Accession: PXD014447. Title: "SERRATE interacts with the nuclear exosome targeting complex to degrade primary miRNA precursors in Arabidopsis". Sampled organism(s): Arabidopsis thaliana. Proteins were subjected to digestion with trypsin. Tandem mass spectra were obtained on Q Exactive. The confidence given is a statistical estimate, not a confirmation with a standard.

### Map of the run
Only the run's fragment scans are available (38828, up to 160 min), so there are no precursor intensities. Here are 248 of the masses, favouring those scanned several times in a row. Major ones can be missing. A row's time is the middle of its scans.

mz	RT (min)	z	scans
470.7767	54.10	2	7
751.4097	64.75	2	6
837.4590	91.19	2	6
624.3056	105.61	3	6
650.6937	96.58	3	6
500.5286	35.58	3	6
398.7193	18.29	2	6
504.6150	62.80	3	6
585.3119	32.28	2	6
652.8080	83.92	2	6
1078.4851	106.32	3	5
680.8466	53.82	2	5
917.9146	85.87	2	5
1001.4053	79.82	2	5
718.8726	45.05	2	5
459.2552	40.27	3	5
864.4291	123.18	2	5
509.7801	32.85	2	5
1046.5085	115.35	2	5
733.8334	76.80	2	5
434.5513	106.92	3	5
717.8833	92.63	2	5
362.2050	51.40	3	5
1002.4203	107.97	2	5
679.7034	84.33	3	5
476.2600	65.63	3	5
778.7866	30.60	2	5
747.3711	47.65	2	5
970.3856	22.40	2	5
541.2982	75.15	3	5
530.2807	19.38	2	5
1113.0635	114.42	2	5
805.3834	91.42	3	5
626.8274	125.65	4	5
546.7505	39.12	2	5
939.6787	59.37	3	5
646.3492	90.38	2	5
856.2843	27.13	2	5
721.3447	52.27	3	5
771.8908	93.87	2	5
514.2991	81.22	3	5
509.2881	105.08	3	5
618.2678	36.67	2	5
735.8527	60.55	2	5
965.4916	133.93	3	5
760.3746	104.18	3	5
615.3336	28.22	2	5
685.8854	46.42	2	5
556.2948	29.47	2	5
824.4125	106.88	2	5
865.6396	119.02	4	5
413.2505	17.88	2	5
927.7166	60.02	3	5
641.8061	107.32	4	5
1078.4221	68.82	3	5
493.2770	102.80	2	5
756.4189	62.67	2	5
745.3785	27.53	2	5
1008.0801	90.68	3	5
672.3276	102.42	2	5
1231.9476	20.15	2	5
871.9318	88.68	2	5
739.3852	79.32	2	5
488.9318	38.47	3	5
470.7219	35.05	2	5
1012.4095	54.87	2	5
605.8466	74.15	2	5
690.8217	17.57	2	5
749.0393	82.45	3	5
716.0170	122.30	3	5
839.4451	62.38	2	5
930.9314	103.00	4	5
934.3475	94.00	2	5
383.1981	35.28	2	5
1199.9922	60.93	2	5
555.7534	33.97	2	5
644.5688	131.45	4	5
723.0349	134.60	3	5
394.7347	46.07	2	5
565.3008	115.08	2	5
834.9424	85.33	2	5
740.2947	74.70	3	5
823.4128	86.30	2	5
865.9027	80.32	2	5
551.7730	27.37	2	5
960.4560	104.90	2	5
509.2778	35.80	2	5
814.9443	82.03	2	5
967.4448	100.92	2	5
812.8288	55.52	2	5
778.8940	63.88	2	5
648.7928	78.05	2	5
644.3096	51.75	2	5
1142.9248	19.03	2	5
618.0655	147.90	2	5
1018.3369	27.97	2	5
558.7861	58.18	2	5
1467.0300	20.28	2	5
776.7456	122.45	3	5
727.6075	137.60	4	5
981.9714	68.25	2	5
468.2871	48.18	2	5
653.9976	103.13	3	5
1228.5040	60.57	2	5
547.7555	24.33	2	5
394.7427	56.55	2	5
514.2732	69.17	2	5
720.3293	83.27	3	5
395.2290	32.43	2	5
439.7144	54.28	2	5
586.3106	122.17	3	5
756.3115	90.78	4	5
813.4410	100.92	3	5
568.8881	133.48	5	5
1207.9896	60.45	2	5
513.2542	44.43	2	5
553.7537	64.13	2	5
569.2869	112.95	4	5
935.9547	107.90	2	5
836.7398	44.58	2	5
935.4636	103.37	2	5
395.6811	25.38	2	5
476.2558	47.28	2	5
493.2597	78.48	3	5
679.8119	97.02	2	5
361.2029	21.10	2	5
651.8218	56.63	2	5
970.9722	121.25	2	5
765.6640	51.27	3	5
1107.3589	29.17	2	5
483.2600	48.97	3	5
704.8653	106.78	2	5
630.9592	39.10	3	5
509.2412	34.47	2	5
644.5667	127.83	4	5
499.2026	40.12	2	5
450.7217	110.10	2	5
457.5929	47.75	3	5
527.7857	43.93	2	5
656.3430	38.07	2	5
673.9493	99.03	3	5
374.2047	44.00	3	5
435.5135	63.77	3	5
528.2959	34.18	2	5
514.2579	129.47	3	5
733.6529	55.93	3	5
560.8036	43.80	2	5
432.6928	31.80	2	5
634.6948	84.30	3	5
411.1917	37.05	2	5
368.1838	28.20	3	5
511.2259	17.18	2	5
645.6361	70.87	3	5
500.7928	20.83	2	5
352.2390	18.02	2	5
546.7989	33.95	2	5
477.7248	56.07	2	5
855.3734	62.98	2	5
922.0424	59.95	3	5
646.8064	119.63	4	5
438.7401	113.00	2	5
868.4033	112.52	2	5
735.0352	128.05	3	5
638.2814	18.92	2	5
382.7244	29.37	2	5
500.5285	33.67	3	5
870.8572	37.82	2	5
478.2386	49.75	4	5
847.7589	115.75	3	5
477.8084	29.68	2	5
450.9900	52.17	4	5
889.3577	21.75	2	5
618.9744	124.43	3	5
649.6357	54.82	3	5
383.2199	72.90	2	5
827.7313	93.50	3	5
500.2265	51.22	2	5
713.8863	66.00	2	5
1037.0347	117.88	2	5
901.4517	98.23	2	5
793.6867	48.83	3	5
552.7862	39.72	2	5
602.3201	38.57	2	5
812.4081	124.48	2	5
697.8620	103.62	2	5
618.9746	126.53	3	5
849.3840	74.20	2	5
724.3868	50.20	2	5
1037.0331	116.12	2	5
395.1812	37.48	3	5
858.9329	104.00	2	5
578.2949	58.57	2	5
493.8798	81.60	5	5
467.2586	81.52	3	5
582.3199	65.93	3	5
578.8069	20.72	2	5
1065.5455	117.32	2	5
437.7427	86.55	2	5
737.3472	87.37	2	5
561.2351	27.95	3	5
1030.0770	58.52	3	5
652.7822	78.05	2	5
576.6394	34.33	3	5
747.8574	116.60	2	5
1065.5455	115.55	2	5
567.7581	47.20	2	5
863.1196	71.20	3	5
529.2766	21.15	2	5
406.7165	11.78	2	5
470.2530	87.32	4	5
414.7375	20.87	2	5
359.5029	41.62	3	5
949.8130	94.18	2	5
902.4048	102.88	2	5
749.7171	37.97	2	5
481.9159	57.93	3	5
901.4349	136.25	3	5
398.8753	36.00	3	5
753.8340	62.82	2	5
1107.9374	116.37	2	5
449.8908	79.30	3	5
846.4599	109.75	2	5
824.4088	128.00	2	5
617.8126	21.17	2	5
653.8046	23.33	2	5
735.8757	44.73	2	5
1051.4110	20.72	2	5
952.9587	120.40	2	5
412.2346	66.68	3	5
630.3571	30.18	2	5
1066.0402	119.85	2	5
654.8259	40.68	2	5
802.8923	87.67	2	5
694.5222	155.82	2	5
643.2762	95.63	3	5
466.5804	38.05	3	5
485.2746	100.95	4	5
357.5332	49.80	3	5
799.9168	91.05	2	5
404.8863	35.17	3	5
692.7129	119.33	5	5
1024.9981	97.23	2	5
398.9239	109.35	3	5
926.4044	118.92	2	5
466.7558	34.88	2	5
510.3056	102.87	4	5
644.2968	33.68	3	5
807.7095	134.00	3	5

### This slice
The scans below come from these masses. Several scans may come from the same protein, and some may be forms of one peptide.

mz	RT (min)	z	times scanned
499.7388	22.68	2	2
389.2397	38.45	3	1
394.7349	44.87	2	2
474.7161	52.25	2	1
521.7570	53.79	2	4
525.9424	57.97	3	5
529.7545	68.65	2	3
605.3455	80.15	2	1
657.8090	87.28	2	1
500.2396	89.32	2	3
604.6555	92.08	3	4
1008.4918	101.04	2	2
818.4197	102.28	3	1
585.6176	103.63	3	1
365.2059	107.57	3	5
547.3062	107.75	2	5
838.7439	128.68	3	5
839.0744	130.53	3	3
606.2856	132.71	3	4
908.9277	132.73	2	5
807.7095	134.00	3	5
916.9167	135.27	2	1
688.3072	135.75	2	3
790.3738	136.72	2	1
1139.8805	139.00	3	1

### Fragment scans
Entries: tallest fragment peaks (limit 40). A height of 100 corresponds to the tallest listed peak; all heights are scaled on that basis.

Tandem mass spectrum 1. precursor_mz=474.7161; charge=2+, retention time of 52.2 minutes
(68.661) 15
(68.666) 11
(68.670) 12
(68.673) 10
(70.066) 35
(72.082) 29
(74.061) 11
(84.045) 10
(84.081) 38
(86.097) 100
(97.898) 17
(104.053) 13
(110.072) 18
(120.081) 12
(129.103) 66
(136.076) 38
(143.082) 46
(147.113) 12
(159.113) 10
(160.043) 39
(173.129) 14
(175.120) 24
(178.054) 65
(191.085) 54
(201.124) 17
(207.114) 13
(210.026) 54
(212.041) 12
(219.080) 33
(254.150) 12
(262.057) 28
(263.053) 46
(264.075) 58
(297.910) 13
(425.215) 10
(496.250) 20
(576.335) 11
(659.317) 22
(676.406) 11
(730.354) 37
Proposed peptide: SMAYAYSR (prob. 0.99)
Ion assignments: immonium M = 104.053, immonium Y = 136.076, y1 = 175.120, a2 = 191.085, b2 = 219.080, y3 = 425.215, y4 = 496.250, y5 = 659.317, y6 = 730.354

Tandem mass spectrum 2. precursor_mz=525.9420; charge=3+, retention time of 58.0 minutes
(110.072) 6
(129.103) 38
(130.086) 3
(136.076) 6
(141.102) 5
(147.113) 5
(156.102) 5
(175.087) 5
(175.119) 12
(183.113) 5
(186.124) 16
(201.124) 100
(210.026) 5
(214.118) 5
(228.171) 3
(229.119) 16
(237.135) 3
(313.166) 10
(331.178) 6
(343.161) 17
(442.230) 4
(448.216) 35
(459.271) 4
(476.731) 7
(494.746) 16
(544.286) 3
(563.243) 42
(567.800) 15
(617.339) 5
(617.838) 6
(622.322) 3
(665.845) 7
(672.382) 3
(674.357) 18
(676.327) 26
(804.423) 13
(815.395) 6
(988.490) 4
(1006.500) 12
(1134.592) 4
Proposed peptide: DINVKW(ox)KIDGSER (prob. 0.90)
Ion assignments: y1 = 175.119, int NV-CO = 186.124, a2 = 201.124, int NV = 214.118, int VK = 228.171, b2 = 229.119, int KW(ox) = 331.178, b3 = 343.161, b4 = 442.230, y4 = 448.216, int KW(ox)K = 459.271, y8-H2O 2+ = 494.746, int NVKW(ox) = 544.286, y5 = 563.243, y9 2+ = 567.800, y10 2+ = 617.339, y10 2+ 13C = 617.838, y11-NH3 2+ = 665.845, y11 2+ = 674.357, y6 = 676.327, y7 = 804.423, y8-H2O = 988.490, y8 = 1006.500, y9 = 1134.592

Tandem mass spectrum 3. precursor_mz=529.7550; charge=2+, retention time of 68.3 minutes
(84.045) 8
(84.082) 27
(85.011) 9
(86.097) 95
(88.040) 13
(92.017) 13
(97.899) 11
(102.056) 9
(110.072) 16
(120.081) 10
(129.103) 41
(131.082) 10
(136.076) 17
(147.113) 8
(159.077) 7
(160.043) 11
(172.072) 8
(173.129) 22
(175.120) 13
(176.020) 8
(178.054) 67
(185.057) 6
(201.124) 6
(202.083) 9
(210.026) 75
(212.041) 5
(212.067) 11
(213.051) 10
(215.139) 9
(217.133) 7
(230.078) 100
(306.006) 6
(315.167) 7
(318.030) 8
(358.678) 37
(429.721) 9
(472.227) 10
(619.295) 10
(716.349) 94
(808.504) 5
Proposed peptide: DNIPFSH(ox)GR (prob. 0.70)
Ion assignments: immonium L/I = 86.097, a1 = 88.040, immonium H = 110.072, immonium F = 120.081, y1 = 175.120, a2 = 202.083, b2-H2O = 212.067, b2-NH3 = 213.051, b2 = 230.078, a3 = 315.167, y6 2+ = 358.678, y4 = 472.227, y5 = 619.295, y6 = 716.349

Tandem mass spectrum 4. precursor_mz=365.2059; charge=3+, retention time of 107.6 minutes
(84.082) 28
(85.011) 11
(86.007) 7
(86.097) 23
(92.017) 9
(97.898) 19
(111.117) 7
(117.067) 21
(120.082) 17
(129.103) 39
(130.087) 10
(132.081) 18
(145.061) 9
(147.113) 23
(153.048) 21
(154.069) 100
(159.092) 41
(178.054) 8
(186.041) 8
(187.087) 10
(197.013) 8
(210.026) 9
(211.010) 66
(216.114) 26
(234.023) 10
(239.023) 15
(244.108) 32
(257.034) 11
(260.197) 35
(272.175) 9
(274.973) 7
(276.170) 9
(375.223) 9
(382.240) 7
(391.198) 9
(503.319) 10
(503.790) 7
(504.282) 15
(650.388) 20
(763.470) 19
Proposed peptide: SGWLFKDLK (prob. 0.99)
Ion assignments: immonium K-NH3 = 84.082, immonium L/I = 86.097, a2 = 117.067, immonium F = 120.082, y1-H2O = 129.103, y1-NH3 = 130.087, b2 = 145.061, y1 = 147.113, immonium W = 159.092, y2 = 260.197, y3 = 375.223, y6 2+ = 382.240, int FKD = 391.198, y4 = 503.319, y8 2+ = 503.790, int LFKD = 504.282, y5 = 650.388, y6 = 763.470

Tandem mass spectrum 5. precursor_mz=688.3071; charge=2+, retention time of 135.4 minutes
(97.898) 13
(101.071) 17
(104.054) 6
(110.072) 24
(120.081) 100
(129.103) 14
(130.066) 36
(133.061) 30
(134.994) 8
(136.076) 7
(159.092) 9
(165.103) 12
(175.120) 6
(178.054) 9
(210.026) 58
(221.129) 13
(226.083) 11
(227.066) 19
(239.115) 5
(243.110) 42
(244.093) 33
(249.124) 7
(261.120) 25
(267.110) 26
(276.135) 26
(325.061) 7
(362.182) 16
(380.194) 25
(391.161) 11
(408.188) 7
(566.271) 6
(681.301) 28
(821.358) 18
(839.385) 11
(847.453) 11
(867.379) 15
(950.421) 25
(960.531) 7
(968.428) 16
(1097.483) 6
Proposed peptide: HEIWDWTFQN (prob. 0.99)
Ion assignments: immonium Q = 101.071, immonium H = 110.072, immonium F = 120.081, y1 = 133.061, immonium W = 159.092, int TF-CO = 221.129, a2 = 239.115, y2-H2O = 243.110, y2-NH3 = 244.093, int TF = 249.124, y2 = 261.120, b2 = 267.110, int FQ = 276.135, b3-H2O = 362.182, b3 = 380.194, y3-NH3 = 391.161, y3 = 408.188, b4 = 566.271, b5 = 681.301, a6 = 839.385, b6 = 867.379, b7-H2O = 950.421, b7 = 968.428, b8-H2O = 1097.483

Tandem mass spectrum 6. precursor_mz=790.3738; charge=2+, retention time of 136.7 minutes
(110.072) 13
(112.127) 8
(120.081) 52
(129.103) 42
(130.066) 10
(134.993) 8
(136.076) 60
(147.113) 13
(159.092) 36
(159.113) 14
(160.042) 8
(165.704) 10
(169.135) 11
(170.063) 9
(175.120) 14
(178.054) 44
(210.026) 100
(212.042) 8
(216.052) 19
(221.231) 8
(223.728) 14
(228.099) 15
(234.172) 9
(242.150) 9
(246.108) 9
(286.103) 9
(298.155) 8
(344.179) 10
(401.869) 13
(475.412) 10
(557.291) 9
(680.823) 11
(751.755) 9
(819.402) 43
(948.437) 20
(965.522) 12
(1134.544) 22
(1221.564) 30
Proposed peptide: TSGLSWEPMVMWR (prob. 0.99)
Ion assignments: immonium W = 159.092, y1 = 175.120, b3-H2O = 228.099, b3 = 246.108, y6 = 819.402, y7 = 948.437, y8 = 1134.544, y9 = 1221.564

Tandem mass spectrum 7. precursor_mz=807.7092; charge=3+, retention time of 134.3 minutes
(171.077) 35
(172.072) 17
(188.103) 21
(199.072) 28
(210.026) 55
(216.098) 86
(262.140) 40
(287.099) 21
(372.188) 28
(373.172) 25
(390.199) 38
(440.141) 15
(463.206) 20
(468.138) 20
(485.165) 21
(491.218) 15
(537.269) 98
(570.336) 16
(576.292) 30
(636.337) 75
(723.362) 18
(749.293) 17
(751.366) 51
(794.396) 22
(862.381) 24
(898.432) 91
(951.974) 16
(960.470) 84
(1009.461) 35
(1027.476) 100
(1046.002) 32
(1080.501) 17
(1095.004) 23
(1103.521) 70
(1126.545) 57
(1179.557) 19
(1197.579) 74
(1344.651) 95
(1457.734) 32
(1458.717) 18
Proposed peptide: TNN(deam)GNPNNHLFAVEFDVFQDK (prob. 0.98)
Ion assignments: int GN = 172.072, a2 = 188.103, b2-NH3 = 199.072, b2 = 216.098, y2 = 262.140, int NN(deam)G = 287.099, y3-H2O = 372.188, y3-NH3 = 373.172, y3 = 390.199, int PNNH = 463.206, b5-NH3 = 485.165, int VEFD = 491.218, y4 = 537.269, int PNNHL = 576.292, y5 = 636.337, int PNNHLF = 723.362, y6 = 751.366, y7 = 898.432, y16 2+ = 960.470, y8-H2O = 1009.461, y8 = 1027.476, y18 2+ = 1046.002, b19 2+ = 1080.501, y19-NH3 2+ = 1095.004, y19 2+ = 1103.521, y9 = 1126.545, y10 = 1197.579, y11 = 1344.651, y12 = 1457.734

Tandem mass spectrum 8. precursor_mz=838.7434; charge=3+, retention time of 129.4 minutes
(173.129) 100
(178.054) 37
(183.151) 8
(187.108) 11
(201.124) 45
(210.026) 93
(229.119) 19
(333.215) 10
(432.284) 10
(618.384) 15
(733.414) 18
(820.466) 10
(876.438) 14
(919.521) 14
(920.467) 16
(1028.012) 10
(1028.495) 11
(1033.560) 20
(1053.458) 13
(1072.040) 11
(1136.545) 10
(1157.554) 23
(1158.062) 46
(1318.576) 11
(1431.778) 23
Proposed peptide: SLGDMNDNHVGIDINSVDSVVSVK (prob. 0.90)
Ion assignments: a2 = 173.129, int SV = 187.108, b2 = 201.124, int ID = 229.119, y3 = 333.215, y4 = 432.284, y6 = 618.384, y7 = 733.414, y9 = 919.521, y10 = 1033.560, y22 2+ = 1157.554, y22 2+ 13C = 1158.062, y14 = 1431.778

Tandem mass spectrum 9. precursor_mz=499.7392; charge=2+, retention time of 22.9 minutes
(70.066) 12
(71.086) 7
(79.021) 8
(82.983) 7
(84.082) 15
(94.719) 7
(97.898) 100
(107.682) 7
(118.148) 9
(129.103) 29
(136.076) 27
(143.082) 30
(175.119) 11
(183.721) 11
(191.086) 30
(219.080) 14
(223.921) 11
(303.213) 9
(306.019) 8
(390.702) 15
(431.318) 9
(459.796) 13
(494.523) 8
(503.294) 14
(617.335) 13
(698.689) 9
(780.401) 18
Proposed peptide: SMYNAEKR (prob. 0.99)
Ion assignments: immonium K-NH3 = 84.082, immonium Y = 136.076, y1 = 175.119, a2 = 191.086, b2 = 219.080, y2 = 303.213, y6 2+ = 390.702, y4 = 503.294, y5 = 617.335, y6 = 780.401

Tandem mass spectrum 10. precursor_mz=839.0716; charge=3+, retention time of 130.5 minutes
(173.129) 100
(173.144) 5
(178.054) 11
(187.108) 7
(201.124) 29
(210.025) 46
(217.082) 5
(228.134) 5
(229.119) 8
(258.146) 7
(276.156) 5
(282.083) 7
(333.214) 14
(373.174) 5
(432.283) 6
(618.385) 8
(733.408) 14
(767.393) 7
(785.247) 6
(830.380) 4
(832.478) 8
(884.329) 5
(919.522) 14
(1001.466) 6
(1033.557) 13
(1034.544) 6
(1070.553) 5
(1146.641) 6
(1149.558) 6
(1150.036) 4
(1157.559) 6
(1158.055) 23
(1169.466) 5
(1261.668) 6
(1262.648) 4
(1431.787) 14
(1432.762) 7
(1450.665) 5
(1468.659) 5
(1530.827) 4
Proposed peptide: SLGDMNDN(deam)HVGIDINSVDSVVSVK (prob. 0.45); or SLGDMN(deam)DNHVGIDINSVDSVVSVK (prob. 0.45)
Positional isomers that this scan does not fully resolve.
Ion assignments (top candidate): a2 = 173.129, int SV = 187.108, b2 = 201.124, int IN = 228.134, int ID = 229.119, b3 = 258.146, y3 = 333.214, b4 = 373.174, y4 = 432.283, y6 = 618.385, y7 = 733.408, y8 = 832.478, y9 = 919.522, y10 = 1033.557, y11 = 1146.641, y22 2+ = 1158.055, y12 = 1261.668, y14 = 1431.787

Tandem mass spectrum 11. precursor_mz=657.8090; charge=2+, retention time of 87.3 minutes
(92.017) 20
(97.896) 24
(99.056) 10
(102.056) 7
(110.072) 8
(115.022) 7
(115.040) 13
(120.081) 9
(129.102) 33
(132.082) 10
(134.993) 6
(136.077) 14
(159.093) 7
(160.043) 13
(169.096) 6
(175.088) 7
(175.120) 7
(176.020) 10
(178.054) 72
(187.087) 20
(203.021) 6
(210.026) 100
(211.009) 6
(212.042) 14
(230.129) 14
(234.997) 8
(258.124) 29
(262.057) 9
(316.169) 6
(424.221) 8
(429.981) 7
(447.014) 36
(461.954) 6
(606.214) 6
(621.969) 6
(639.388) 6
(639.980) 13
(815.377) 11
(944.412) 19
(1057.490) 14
Proposed peptide: AWIEYNNNYK (prob. 0.90)
Ion assignments: immonium E = 102.056, y1-H2O = 129.102, immonium Y = 136.077, immonium W = 159.093, a2 = 230.129, b2 = 258.124, y3 = 424.221, y6 = 815.377, y7 = 944.412, y8 = 1057.490

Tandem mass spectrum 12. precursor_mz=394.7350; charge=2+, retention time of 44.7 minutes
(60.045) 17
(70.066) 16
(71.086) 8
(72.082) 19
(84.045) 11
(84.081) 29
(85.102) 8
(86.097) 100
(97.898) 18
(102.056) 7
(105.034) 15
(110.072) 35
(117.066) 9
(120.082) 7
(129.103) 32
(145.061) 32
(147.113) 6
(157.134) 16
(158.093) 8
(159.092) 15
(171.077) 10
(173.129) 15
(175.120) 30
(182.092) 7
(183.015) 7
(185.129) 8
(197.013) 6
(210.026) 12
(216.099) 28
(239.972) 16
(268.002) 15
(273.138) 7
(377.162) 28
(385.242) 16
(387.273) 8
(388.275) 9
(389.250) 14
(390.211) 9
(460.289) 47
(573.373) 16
Proposed peptide: SGAIALTR (prob. 0.99)
Ion assignments: a1 = 60.045, immonium L/I = 86.097, a2 = 117.066, b2 = 145.061, int AI-CO = 157.134, y1-NH3 = 158.093, y1 = 175.120, int AI = 185.129, b3 = 216.099, y3 = 389.250, y4 = 460.289, y5 = 573.373

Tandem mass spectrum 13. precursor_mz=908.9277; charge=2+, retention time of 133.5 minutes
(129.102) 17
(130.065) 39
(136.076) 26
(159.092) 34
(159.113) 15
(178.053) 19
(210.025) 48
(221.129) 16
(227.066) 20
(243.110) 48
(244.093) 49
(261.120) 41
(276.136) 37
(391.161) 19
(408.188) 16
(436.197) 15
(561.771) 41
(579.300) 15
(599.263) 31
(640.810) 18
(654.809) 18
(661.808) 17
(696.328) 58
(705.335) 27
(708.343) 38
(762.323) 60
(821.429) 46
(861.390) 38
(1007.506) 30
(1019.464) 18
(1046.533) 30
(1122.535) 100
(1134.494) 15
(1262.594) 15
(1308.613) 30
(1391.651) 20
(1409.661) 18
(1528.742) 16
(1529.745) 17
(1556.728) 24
Relative to scan 5, the neutral mass is about 441.24 Da heavier. Shared peaks include that scan's y2 and y3. Shifted by that mass: that scan's b2 to 708.343 (b6 here), b3 to 821.429 (b7 here), b4 to 1007.506 (b8 here), b5 to 1122.535 (b9 here), b6 to 1308.613 (b10 here).
Proposed peptide: GVERHEIWDWTFQN (prob. 0.99)
Ion assignments: a2 = 129.102, immonium W = 159.092, y2-H2O = 243.110, y2-NH3 = 244.093, y2 = 261.120, int FQ = 276.136, y3-NH3 = 391.161, y3 = 408.188, b9 2+ = 561.771, b5 = 579.300, b10 2+ = 654.809, b11-H2O 2+ = 696.328, b11 2+ = 705.335, b6 = 708.343, b7 = 821.429, b8 = 1007.506, b9 = 1122.535, b10 = 1308.613, b11-H2O = 1391.651, b11 = 1409.661, a12 = 1528.742, a12 13C = 1529.745, b12 = 1556.728

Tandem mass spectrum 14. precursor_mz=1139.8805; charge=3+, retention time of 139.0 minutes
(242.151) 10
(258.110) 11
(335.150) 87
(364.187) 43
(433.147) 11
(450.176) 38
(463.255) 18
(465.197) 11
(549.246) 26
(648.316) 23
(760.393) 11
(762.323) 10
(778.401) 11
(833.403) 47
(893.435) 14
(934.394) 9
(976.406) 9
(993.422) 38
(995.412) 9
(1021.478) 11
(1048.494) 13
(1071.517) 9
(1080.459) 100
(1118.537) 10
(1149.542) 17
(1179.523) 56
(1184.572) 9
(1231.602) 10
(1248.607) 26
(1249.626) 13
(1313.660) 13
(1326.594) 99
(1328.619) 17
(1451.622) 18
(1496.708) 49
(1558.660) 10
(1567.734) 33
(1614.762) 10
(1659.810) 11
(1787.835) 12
Proposed peptide: TVYVSDLDQQVTEEQLAGLFVSC(cam)GQVVDC(cam)R isolated at M+2 (prob. 0.98)
Ion assignments: int QL = 242.151, int EQ = 258.110, y2 = 335.150, b3 = 364.187, y3-NH3 = 433.147, y3 = 450.176, b4 = 463.255, int YVSD = 465.197, y4 = 549.246, y5 = 648.316, b7-H2O = 760.393, b7 = 778.401, y7 = 833.403, b8 = 893.435, y8-NH3 = 976.406, y8 = 993.422, b9 = 1021.478, y9 = 1080.459, b10 = 1149.542, y10 = 1179.523, b11-NH3 = 1231.602, b11 = 1248.607, y11 = 1326.594, y13 = 1496.708, y14 = 1567.734

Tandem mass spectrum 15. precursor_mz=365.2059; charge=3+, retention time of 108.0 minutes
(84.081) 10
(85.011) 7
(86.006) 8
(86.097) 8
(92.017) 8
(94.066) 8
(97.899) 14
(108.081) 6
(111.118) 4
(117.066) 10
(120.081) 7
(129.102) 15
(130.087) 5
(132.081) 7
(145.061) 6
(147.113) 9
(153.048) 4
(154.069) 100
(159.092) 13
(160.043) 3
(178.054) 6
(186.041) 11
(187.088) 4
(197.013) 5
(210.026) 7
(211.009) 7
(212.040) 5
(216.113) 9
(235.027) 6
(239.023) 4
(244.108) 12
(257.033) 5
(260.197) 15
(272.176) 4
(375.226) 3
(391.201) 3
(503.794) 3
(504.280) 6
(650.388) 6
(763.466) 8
Same precursor as scan 4 and at about the same time. Shared peaks include scan 4's b2, y1, y2, y3, y5, y6 and y8 2+.
Proposed peptide: SGWLFKDLK (prob. 0.99)
Ion assignments: immonium K-NH3 = 84.081, immonium L/I = 86.097, a2 = 117.066, immonium F = 120.081, y1-H2O = 129.102, y1-NH3 = 130.087, b2 = 145.061, y1 = 147.113, immonium W = 159.092, y2 = 260.197, y3 = 375.226, int FKD = 391.201, y8 2+ = 503.794, int LFKD = 504.280, y5 = 650.388, y6 = 763.466

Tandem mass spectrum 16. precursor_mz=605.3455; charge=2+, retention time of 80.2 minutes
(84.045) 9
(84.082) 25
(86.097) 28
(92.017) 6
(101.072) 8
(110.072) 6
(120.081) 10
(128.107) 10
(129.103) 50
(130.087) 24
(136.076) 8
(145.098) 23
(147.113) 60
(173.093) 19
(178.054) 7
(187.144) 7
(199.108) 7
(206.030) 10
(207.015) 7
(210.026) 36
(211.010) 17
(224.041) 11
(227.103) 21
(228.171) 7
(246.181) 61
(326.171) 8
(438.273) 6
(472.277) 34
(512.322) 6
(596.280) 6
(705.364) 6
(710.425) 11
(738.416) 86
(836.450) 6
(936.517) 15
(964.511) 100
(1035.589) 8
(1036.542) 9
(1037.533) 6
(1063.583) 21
Proposed peptide: (ac)-IIRSPEPEVK (prob. 0.90)
Ion assignments: immonium E-H2O = 84.045, immonium K-NH3 = 84.082, immonium L/I = 86.097, a1 = 128.107, y1-H2O = 129.103, y1-NH3 = 130.087, y1 = 147.113, int PE-CO = 199.108, int PE = 227.103, y2-H2O = 228.171, y2 = 246.181, int PEV = 326.171, y4 = 472.277, b4 = 512.322, a6 = 710.425, b6 = 738.416, a8 = 936.517, b8 = 964.511, a9 = 1035.589, b9 = 1063.583

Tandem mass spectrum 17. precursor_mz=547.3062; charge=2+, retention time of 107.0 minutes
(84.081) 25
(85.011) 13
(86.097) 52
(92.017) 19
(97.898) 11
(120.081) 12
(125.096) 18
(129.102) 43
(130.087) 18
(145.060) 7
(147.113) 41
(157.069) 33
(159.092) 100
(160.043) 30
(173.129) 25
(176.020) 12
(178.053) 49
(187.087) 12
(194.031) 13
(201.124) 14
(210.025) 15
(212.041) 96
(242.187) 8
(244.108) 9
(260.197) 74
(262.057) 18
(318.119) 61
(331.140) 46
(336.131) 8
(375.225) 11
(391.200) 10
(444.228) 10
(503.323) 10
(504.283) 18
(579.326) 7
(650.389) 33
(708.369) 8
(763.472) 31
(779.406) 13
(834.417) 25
Same neutral mass as scan 4, at another charge. Shared peaks include that scan's b2, y1, y2, y3, y4, y5 and y6.
Proposed peptide: SGWLFKDLK (prob. 0.99)
Ion assignments: immonium K-NH3 = 84.081, immonium L/I = 86.097, immonium F = 120.081, y1-H2O = 129.102, y1-NH3 = 130.087, b2 = 145.060, y1 = 147.113, immonium W = 159.092, y2-H2O = 242.187, int GW = 244.108, y2 = 260.197, b3 = 331.140, y3 = 375.225, int FKD = 391.200, b4 = 444.228, y4 = 503.323, int LFKD = 504.283, y5 = 650.389, y6 = 763.472, b7 = 834.417

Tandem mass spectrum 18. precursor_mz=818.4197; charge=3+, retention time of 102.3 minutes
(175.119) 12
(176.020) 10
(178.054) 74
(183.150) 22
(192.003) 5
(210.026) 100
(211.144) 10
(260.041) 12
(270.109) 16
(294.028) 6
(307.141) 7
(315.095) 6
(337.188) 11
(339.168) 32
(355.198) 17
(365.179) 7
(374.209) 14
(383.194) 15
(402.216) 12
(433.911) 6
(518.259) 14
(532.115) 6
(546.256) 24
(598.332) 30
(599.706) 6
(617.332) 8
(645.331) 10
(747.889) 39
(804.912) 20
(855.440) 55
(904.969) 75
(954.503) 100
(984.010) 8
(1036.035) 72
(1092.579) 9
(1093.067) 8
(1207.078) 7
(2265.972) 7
Proposed peptide: N(deam)GPIYVVTNPSDNPTRPSPGTLR (prob. 0.90)
Ion assignments: y1 = 175.119, int PI-CO = 183.150, int PI = 211.144, b3 = 270.109, int PSPG = 339.168, a4 = 355.198, b4-H2O = 365.179, int PIY = 374.209, b4 = 383.194, a5 = 518.259, b5 = 546.256, y11 2+ = 598.332, a6 = 617.332, b6 = 645.331, y14 2+ = 747.889, y15 2+ = 804.912, y16 2+ = 855.440, y17 2+ = 904.969, y18 2+ = 954.503, y19 2+ = 1036.035, y20 2+ = 1092.579

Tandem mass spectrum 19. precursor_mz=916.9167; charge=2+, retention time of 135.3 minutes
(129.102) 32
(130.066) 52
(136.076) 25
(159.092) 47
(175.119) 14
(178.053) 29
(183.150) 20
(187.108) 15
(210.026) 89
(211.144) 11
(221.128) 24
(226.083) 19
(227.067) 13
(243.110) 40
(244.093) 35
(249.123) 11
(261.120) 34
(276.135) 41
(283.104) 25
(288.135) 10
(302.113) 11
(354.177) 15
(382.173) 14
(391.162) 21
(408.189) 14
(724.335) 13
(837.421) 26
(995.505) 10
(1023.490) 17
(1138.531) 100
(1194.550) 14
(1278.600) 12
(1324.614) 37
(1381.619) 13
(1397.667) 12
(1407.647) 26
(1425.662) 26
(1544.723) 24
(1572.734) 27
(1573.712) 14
Compared with scan 13, this peptide measures about 15.98 Da heavier. Shared peaks include scan 13's y2 and y3. Shifted by that mass: that scan's b6 to 724.335, b7 to 837.421, b8 to 1023.490, b9 to 1138.531, b10 to 1324.614.
Proposed peptide: GVERH(ox)EIWDWTFQN (prob. 0.70)
Ion assignments: a2 = 129.102, immonium W = 159.092, int TF-CO = 221.128, y2-H2O = 243.110, y2-NH3 = 244.093, int TF = 249.123, y2 = 261.120, int FQ = 276.135, int H(ox)E = 283.104, int WT = 288.135, int WD = 302.113, y3-NH3 = 391.162, y3 = 408.189, b6 = 724.335, b7 = 837.421, a8 = 995.505, b8 = 1023.490, b9 = 1138.531, b10 = 1324.614, a11 = 1397.667, b11-H2O = 1407.647, b11 = 1425.662, a12 = 1544.723, b12 = 1572.734

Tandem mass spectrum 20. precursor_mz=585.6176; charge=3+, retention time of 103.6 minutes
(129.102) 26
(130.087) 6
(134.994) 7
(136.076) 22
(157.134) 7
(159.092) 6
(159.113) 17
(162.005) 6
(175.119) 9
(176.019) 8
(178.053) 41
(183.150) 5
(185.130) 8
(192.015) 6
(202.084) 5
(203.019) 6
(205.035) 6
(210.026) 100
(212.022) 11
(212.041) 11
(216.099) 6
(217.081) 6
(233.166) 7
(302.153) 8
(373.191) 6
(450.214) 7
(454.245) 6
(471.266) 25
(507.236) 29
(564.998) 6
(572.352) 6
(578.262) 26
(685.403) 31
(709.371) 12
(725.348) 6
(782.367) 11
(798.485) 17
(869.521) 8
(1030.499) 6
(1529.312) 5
Proposed peptide: VIHEVMYTGFAGSMGR (prob. 0.90)
Ion assignments: immonium Y = 136.076, y1 = 175.119, int AGS = 216.099, y4 = 450.214, y5 = 507.236, y6 = 578.262, b6 = 709.371, y7 = 725.348, y8 = 782.367, b9 = 1030.499

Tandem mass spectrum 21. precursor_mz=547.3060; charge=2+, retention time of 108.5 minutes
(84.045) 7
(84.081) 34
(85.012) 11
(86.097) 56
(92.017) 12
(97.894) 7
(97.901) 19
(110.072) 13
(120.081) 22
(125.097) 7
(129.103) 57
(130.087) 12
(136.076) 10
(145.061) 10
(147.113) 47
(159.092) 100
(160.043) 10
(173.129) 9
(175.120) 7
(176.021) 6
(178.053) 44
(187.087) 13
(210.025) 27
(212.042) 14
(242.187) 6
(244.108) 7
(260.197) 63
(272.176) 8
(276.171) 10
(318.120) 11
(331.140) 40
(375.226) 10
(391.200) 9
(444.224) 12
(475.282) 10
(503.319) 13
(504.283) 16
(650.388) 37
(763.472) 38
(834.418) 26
Same precursor as scan 17. Recurring here: scan 17's b4, b7, y1, y2, y3, y4, y5 and y6.
Proposed peptide: SGWLFKDLK (prob. 0.99)
Ion assignments: immonium K-NH3 = 84.081, immonium L/I = 86.097, immonium F = 120.081, y1-H2O = 129.103, y1-NH3 = 130.087, b2 = 145.061, y1 = 147.113, immonium W = 159.092, y2-H2O = 242.187, int GW = 244.108, y2 = 260.197, int FK = 276.171, b3 = 331.140, y3 = 375.226, int FKD = 391.200, b4 = 444.224, y7 2+ = 475.282, y4 = 503.319, int LFKD = 504.283, y5 = 650.388, y6 = 763.472, b7 = 834.418

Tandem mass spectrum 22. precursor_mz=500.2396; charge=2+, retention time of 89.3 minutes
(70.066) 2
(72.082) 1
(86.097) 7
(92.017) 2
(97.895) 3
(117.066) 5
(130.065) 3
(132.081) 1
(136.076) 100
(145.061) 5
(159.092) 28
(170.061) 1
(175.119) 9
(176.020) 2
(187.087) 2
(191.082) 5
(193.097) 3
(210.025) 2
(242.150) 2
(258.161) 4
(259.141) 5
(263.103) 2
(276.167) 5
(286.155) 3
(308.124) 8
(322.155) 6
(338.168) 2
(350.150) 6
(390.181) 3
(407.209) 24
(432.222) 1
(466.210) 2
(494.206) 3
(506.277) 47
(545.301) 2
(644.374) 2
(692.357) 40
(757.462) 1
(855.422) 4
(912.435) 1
Proposed peptide: SGYWVMTR (prob. 0.99)
Ion assignments: immonium V = 72.082, a2 = 117.066, immonium Y = 136.076, b2 = 145.061, immonium W = 159.092, y1 = 175.119, int WV-CO = 258.161, y2-NH3 = 259.141, y2 = 276.167, int WV = 286.155, b3 = 308.124, int YW-CO = 322.155, y5-NH3 2+ = 338.168, int YW = 350.150, y3-NH3 = 390.181, y3 = 407.209, a4 = 466.210, b4 = 494.206, y4 = 506.277, y5 = 692.357, y6 = 855.422, y7 = 912.435

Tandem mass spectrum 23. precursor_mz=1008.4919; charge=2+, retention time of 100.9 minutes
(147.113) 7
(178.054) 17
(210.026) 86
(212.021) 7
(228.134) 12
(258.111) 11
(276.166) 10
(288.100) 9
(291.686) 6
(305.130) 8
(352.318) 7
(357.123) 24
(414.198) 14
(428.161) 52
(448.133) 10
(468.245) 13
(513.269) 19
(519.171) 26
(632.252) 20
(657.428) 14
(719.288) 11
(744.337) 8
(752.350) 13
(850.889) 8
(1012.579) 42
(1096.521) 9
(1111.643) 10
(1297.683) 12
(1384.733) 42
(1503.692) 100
Proposed peptide: (ac)-MNC(cam)AISGEVPEEPVVSKK (prob. 0.99)
Ion assignments: y1 = 147.113, b2 = 288.100, b3 = 448.133, b4 = 519.171, b5 = 632.252, y6 = 657.428, b6 = 719.288, y9 = 1012.579, y10 = 1111.643, y12 = 1297.683, y13 = 1384.733

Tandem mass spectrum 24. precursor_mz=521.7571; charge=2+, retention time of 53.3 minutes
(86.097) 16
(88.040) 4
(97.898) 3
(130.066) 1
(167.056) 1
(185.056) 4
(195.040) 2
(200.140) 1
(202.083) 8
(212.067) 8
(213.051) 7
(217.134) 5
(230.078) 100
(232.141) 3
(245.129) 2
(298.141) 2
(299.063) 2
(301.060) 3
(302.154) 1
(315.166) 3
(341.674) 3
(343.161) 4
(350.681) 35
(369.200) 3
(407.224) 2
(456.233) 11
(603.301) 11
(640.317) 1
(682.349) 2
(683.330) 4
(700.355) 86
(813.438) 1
Proposed peptide: DNIPFSHGR (prob. 0.99)
Ion assignments: immonium L/I = 86.097, a1 = 88.040, a2 = 202.083, b2-H2O = 212.067, b2-NH3 = 213.051, int PF-CO = 217.134, b2 = 230.078, y2 = 232.141, int PF = 245.129, y5 2+ = 302.154, a3 = 315.166, y6-H2O 2+ = 341.674, b3 = 343.161, y6 2+ = 350.681, y3 = 369.200, y7 2+ = 407.224, y4 = 456.233, y5 = 603.301, y6-H2O = 682.349, y6-NH3 = 683.330, y6 = 700.355, y7 = 813.438

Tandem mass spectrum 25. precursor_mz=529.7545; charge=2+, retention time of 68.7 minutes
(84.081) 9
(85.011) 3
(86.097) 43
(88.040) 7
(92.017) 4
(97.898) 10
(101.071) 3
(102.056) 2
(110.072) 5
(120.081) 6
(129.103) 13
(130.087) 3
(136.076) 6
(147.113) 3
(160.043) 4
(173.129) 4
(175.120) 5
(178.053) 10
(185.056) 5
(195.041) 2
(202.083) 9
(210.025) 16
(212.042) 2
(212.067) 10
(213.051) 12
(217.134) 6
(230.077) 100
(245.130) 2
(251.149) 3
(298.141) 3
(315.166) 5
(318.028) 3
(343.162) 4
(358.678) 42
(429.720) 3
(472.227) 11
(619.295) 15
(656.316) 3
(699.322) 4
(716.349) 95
Against scan 24, the neutral mass is about 15.99 Da heavier. Recurring here: that scan's b2 and b3. Moved by the same mass, divided by the ion's charge: that scan's y4 to 472.227, y5 to 619.295, y6 to 716.349, y6 2+ to 358.678.
Proposed peptide: DNIPFSH(ox)GR (prob. 0.70)
Ion assignments: immonium L/I = 86.097, a1 = 88.040, immonium H = 110.072, immonium F = 120.081, y1 = 175.120, a2 = 202.083, b2-H2O = 212.067, b2-NH3 = 213.051, int PF-CO = 217.134, b2 = 230.077, int PF = 245.130, a3 = 315.166, b3 = 343.162, y6 2+ = 358.678, y4 = 472.227, y5 = 619.295, y6-NH3 = 699.322, y6 = 716.349

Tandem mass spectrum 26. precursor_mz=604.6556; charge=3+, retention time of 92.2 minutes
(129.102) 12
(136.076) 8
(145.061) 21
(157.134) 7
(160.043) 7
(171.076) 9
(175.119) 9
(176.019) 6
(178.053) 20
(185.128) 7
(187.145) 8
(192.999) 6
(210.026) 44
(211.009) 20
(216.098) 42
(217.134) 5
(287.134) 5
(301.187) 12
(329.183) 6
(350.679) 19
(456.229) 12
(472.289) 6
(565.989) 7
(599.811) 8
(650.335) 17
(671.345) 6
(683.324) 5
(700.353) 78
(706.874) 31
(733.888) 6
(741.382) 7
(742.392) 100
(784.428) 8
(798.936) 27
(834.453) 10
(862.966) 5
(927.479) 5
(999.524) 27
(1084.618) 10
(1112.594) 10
Against scan 24, the neutral mass is about 769.45 Da heavier. Recurring here: that scan's y4, y6 and y6 2+. Shifted by that mass: scan 24's b2 to 999.524 (b10 here).
Proposed peptide: SGAIALTRDNIPFSHGR (prob. 0.99)
Ion assignments: b2 = 145.061, int AI-CO = 157.134, y1 = 175.119, int AI = 185.128, b3 = 216.098, a4 = 301.187, b4 = 329.183, y6 2+ = 350.679, y4 = 456.229, y10 2+ = 599.811, y11 2+ = 650.335, y6-NH3 = 683.324, y6 = 700.353, y12 2+ = 706.874, y13 2+ = 742.392, y14 2+ = 798.936, y15 2+ = 834.453, y16 2+ = 862.966, y8 = 927.479, b10 = 999.524

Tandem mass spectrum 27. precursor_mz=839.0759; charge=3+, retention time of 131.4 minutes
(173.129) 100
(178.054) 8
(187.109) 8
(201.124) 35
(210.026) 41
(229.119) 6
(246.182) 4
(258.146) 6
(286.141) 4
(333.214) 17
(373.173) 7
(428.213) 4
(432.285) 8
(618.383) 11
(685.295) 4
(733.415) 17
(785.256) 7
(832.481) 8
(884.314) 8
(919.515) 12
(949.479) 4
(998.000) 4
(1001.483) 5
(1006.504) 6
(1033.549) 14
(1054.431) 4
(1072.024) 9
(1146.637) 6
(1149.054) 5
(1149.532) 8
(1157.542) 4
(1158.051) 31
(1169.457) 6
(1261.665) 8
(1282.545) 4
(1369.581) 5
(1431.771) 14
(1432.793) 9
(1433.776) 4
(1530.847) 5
Against scan 8, this peptide measures about 1.00 Da heavier. Recurring here: scan 8's b2, y3, y4, y6, y7, y9, y10 and y14. Shifted by that mass, divided by the ion's charge: that scan's y22 2+ to 1158.051.
Proposed peptide: SLGDMNDN(deam)HVGIDINSVDSVVSVK (prob. 0.85); or SLGDMN(deam)DNHVGIDINSVDSVVSVK (prob. 0.10)
Positional isomers that this scan does not fully resolve.
Ion assignments (top candidate): a2 = 173.129, int SV = 187.109, b2 = 201.124, int ID = 229.119, y2 = 246.182, b3 = 258.146, int LGD = 286.141, y3 = 333.214, b4 = 373.173, y4 = 432.285, y6 = 618.383, b13 2+ = 685.295, y7 = 733.415, y8 = 832.481, y9 = 919.515, y18 2+ = 949.479, y19-NH3 2+ = 998.000, y19 2+ = 1006.504, y10 = 1033.549, y20 2+ = 1072.024, y11 = 1146.637, y22-H2O 2+ = 1149.054, y22-NH3 2+ = 1149.532, y22 2+ = 1158.051, y12 = 1261.665, b13 = 1369.581, y14 = 1431.771, y15 = 1530.847

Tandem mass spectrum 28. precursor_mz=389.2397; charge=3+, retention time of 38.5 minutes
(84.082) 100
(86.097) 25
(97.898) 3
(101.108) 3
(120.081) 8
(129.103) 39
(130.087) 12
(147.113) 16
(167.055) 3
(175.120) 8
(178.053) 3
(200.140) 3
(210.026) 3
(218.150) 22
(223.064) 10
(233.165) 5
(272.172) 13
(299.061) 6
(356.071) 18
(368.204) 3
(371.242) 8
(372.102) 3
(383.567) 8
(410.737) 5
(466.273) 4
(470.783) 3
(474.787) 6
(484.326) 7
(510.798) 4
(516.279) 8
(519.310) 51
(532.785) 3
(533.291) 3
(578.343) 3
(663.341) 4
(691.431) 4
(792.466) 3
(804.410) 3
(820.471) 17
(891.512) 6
Proposed peptide: KPNRPLIEAK (prob. 0.90)
Ion assignments: immonium K-NH3 = 84.082, immonium L/I = 86.097, a1 = 101.108, y1-H2O = 129.103, y1-NH3 = 130.087, y1 = 147.113, y2-H2O = 200.140, y2 = 218.150, int PNR = 368.204, prec-NH3 3+ = 383.567, b8-NH3 2+ = 466.273, y8 2+ = 470.783, b8 2+ = 474.787, y9-NH3 2+ = 510.798, y9 2+ = 519.310, int PNRPL = 578.343, int PNRPLI = 691.431

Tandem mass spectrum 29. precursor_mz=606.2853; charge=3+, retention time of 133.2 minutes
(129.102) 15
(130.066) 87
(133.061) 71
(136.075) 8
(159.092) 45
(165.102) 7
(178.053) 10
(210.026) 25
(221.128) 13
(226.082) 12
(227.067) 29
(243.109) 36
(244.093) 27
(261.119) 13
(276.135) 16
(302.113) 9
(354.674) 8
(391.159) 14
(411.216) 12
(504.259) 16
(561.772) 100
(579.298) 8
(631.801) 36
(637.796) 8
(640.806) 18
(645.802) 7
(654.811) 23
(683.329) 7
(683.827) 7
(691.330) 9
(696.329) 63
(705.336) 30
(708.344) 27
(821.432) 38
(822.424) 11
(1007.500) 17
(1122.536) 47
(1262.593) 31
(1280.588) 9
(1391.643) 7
The same neutral mass as scan 13, in a different charge state and at about the same time. The peaks in common include scan 13's b6, b7, b8, b9, b9 2+, b10 2+, b11 2+ and y2.
Proposed peptide: GVERHEIWDWTFQN (prob. 0.99)
Ion assignments: a2 = 129.102, y1 = 133.061, immonium W = 159.092, y2-H2O = 243.109, y2-NH3 = 244.093, y2 = 261.119, int FQ = 276.135, int WD = 302.113, b6 2+ = 354.674, y3-NH3 = 391.159, b7 2+ = 411.216, b8 2+ = 504.259, b9 2+ = 561.772, b5 = 579.298, b10-H2O 2+ = 645.802, b10 2+ = 654.811, b11-H2O 2+ = 696.329, b11 2+ = 705.336, b6 = 708.344, b7 = 821.432, b8 = 1007.500, b9 = 1122.536, b11-H2O = 1391.643

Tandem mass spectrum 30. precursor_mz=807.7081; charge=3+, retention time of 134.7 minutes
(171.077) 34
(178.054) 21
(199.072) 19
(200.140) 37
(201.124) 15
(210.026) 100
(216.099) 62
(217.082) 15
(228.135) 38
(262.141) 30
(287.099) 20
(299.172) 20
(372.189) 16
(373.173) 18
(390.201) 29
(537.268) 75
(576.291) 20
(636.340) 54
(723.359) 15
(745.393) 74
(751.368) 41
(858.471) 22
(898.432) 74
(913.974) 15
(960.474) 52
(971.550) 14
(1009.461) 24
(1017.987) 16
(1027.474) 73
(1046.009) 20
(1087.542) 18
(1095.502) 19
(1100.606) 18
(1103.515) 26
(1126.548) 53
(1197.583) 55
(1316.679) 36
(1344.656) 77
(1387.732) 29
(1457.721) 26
The same precursor as scan 7 and at about the same time. Shared peaks include that scan's y8, y9, y10, y11, y12, y16 2+, y18 2+ and y19 2+.
Proposed peptide: TNN(deam)GNPNNHLFAVEFDVFQDK (prob. 0.80); or TNNGN(deam)PNNHLFAVEFDVFQDK (prob. 0.15)
Positional isomers that this scan does not fully resolve.
Ion assignments (top candidate): b2-NH3 = 199.072, b2 = 216.099, y2 = 262.141, int NN(deam)G = 287.099, y3-H2O = 372.189, y3-NH3 = 373.173, y3 = 390.201, y4 = 537.268, int PNNHL = 576.291, y5 = 636.340, int PNNHLF = 723.359, y6 = 751.368, y7 = 898.432, y16 2+ = 960.474, y8-H2O = 1009.461, y8 = 1027.474, y18 2+ = 1046.009, y19 2+ = 1103.515, y9 = 1126.548, y10 = 1197.583, y11 = 1344.656, y12 = 1457.721

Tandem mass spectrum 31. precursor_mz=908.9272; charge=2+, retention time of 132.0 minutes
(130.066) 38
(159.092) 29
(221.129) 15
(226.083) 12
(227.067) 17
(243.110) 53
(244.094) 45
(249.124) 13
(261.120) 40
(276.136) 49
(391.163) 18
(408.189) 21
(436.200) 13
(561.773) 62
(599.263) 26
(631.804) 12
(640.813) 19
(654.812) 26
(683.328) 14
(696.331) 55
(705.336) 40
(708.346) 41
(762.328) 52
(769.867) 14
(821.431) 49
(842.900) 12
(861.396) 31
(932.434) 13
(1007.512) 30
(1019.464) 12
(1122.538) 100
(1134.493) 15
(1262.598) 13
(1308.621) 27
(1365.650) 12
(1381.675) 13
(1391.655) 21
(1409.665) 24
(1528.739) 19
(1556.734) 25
Same precursor as scan 13. Recurring here: scan 13's b9 2+, b10, b10 2+, b11, b11 2+, b12, y2 and y3.
Proposed peptide: GVERHEIWDWTFQN (prob. 0.99)
Ion assignments: immonium W = 159.092, int TF-CO = 221.129, y2-H2O = 243.110, y2-NH3 = 244.094, int TF = 249.124, y2 = 261.120, int FQ = 276.136, y3-NH3 = 391.163, y3 = 408.189, b9 2+ = 561.773, b10 2+ = 654.812, b11-H2O 2+ = 696.331, b11 2+ = 705.336, b6 = 708.346, b12-H2O 2+ = 769.867, b7 = 821.431, b13 2+ = 842.900, b8 = 1007.512, b9 = 1122.538, b10 = 1308.621, a11 = 1381.675, b11-H2O = 1391.655, b11 = 1409.665, a12 = 1528.739, b12 = 1556.734

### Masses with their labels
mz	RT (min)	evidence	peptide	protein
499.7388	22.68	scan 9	SMYNAEKR	RPS15AA (or a close relative)
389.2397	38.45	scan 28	KPNRPLIEAK	At1g53070
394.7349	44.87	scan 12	SGAIALTR	At1g53070
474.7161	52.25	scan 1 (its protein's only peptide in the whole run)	SMAYAYSR	IQD14 (rests on one peptide)
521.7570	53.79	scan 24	DNIPFSHGR	At1g53070
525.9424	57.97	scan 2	DINVKW(ox)KIDGSER	-
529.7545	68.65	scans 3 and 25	DNIPFSH(ox)GR (uncertain)	At1g53070, if the peptide is right
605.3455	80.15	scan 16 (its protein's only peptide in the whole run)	(ac)-IIRSPEPEVK	psaA (rests on one peptide)
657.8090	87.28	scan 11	AWIEYNNNYK	At1g53070
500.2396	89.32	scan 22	SGYWVMTR	At1g53070
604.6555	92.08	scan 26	SGAIALTRDNIPFSHGR	At1g53070
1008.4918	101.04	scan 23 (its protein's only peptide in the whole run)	(ac)-MNC(cam)AISGEVPEEPVVSKK	PRP19A (rests on one peptide)
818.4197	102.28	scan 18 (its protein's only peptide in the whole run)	N(deam)GPIYVVTNPSDNPTRPSPGTLR	At1g30350 (rests on one peptide)
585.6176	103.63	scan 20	VIHEVMYTGFAGSMGR	At1g53070
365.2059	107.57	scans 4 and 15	SGWLFKDLK	At1g53070
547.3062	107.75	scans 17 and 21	SGWLFKDLK	At1g53070
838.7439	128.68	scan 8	SLGDMNDNHVGIDINSVDSVVSVK	At1g53070
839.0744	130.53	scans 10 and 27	SLGDMNDN(deam)HVGIDINSVDSVVSVK (site uncertain)	At1g53070
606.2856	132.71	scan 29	GVERHEIWDWTFQN	At1g53070
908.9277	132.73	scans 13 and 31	GVERHEIWDWTFQN	At1g53070
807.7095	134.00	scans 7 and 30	TNN(deam)GNPNNHLFAVEFDVFQDK	At1g53070
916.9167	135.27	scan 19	GVERH(ox)EIWDWTFQN (uncertain)	At1g53070, if the peptide is right
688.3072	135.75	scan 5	HEIWDWTFQN	At1g53070
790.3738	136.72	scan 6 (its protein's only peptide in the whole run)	TSGLSWEPMVMWR	JMJ27 (rests on one peptide)
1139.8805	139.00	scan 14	TVYVSDLDQQVTEEQLAGLFVSC(cam)GQVVDC(cam)R isolated at M+2	CID11

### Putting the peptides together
- Scans 4, 5, 7, 8, 10, 11, 12, 13, 15, 17, 20, 21, 22, 24, 26, 27, 28, 29, 30 and 31: 12 peptides of Lectin-like protein At1g53070 (At1g53070, Q9LNN2). These scans cover residues 56-72, 136-197, 206-215, 228-237 and 243-272 of its 272 residues. Scans 3, 19 and 25 may belong here too.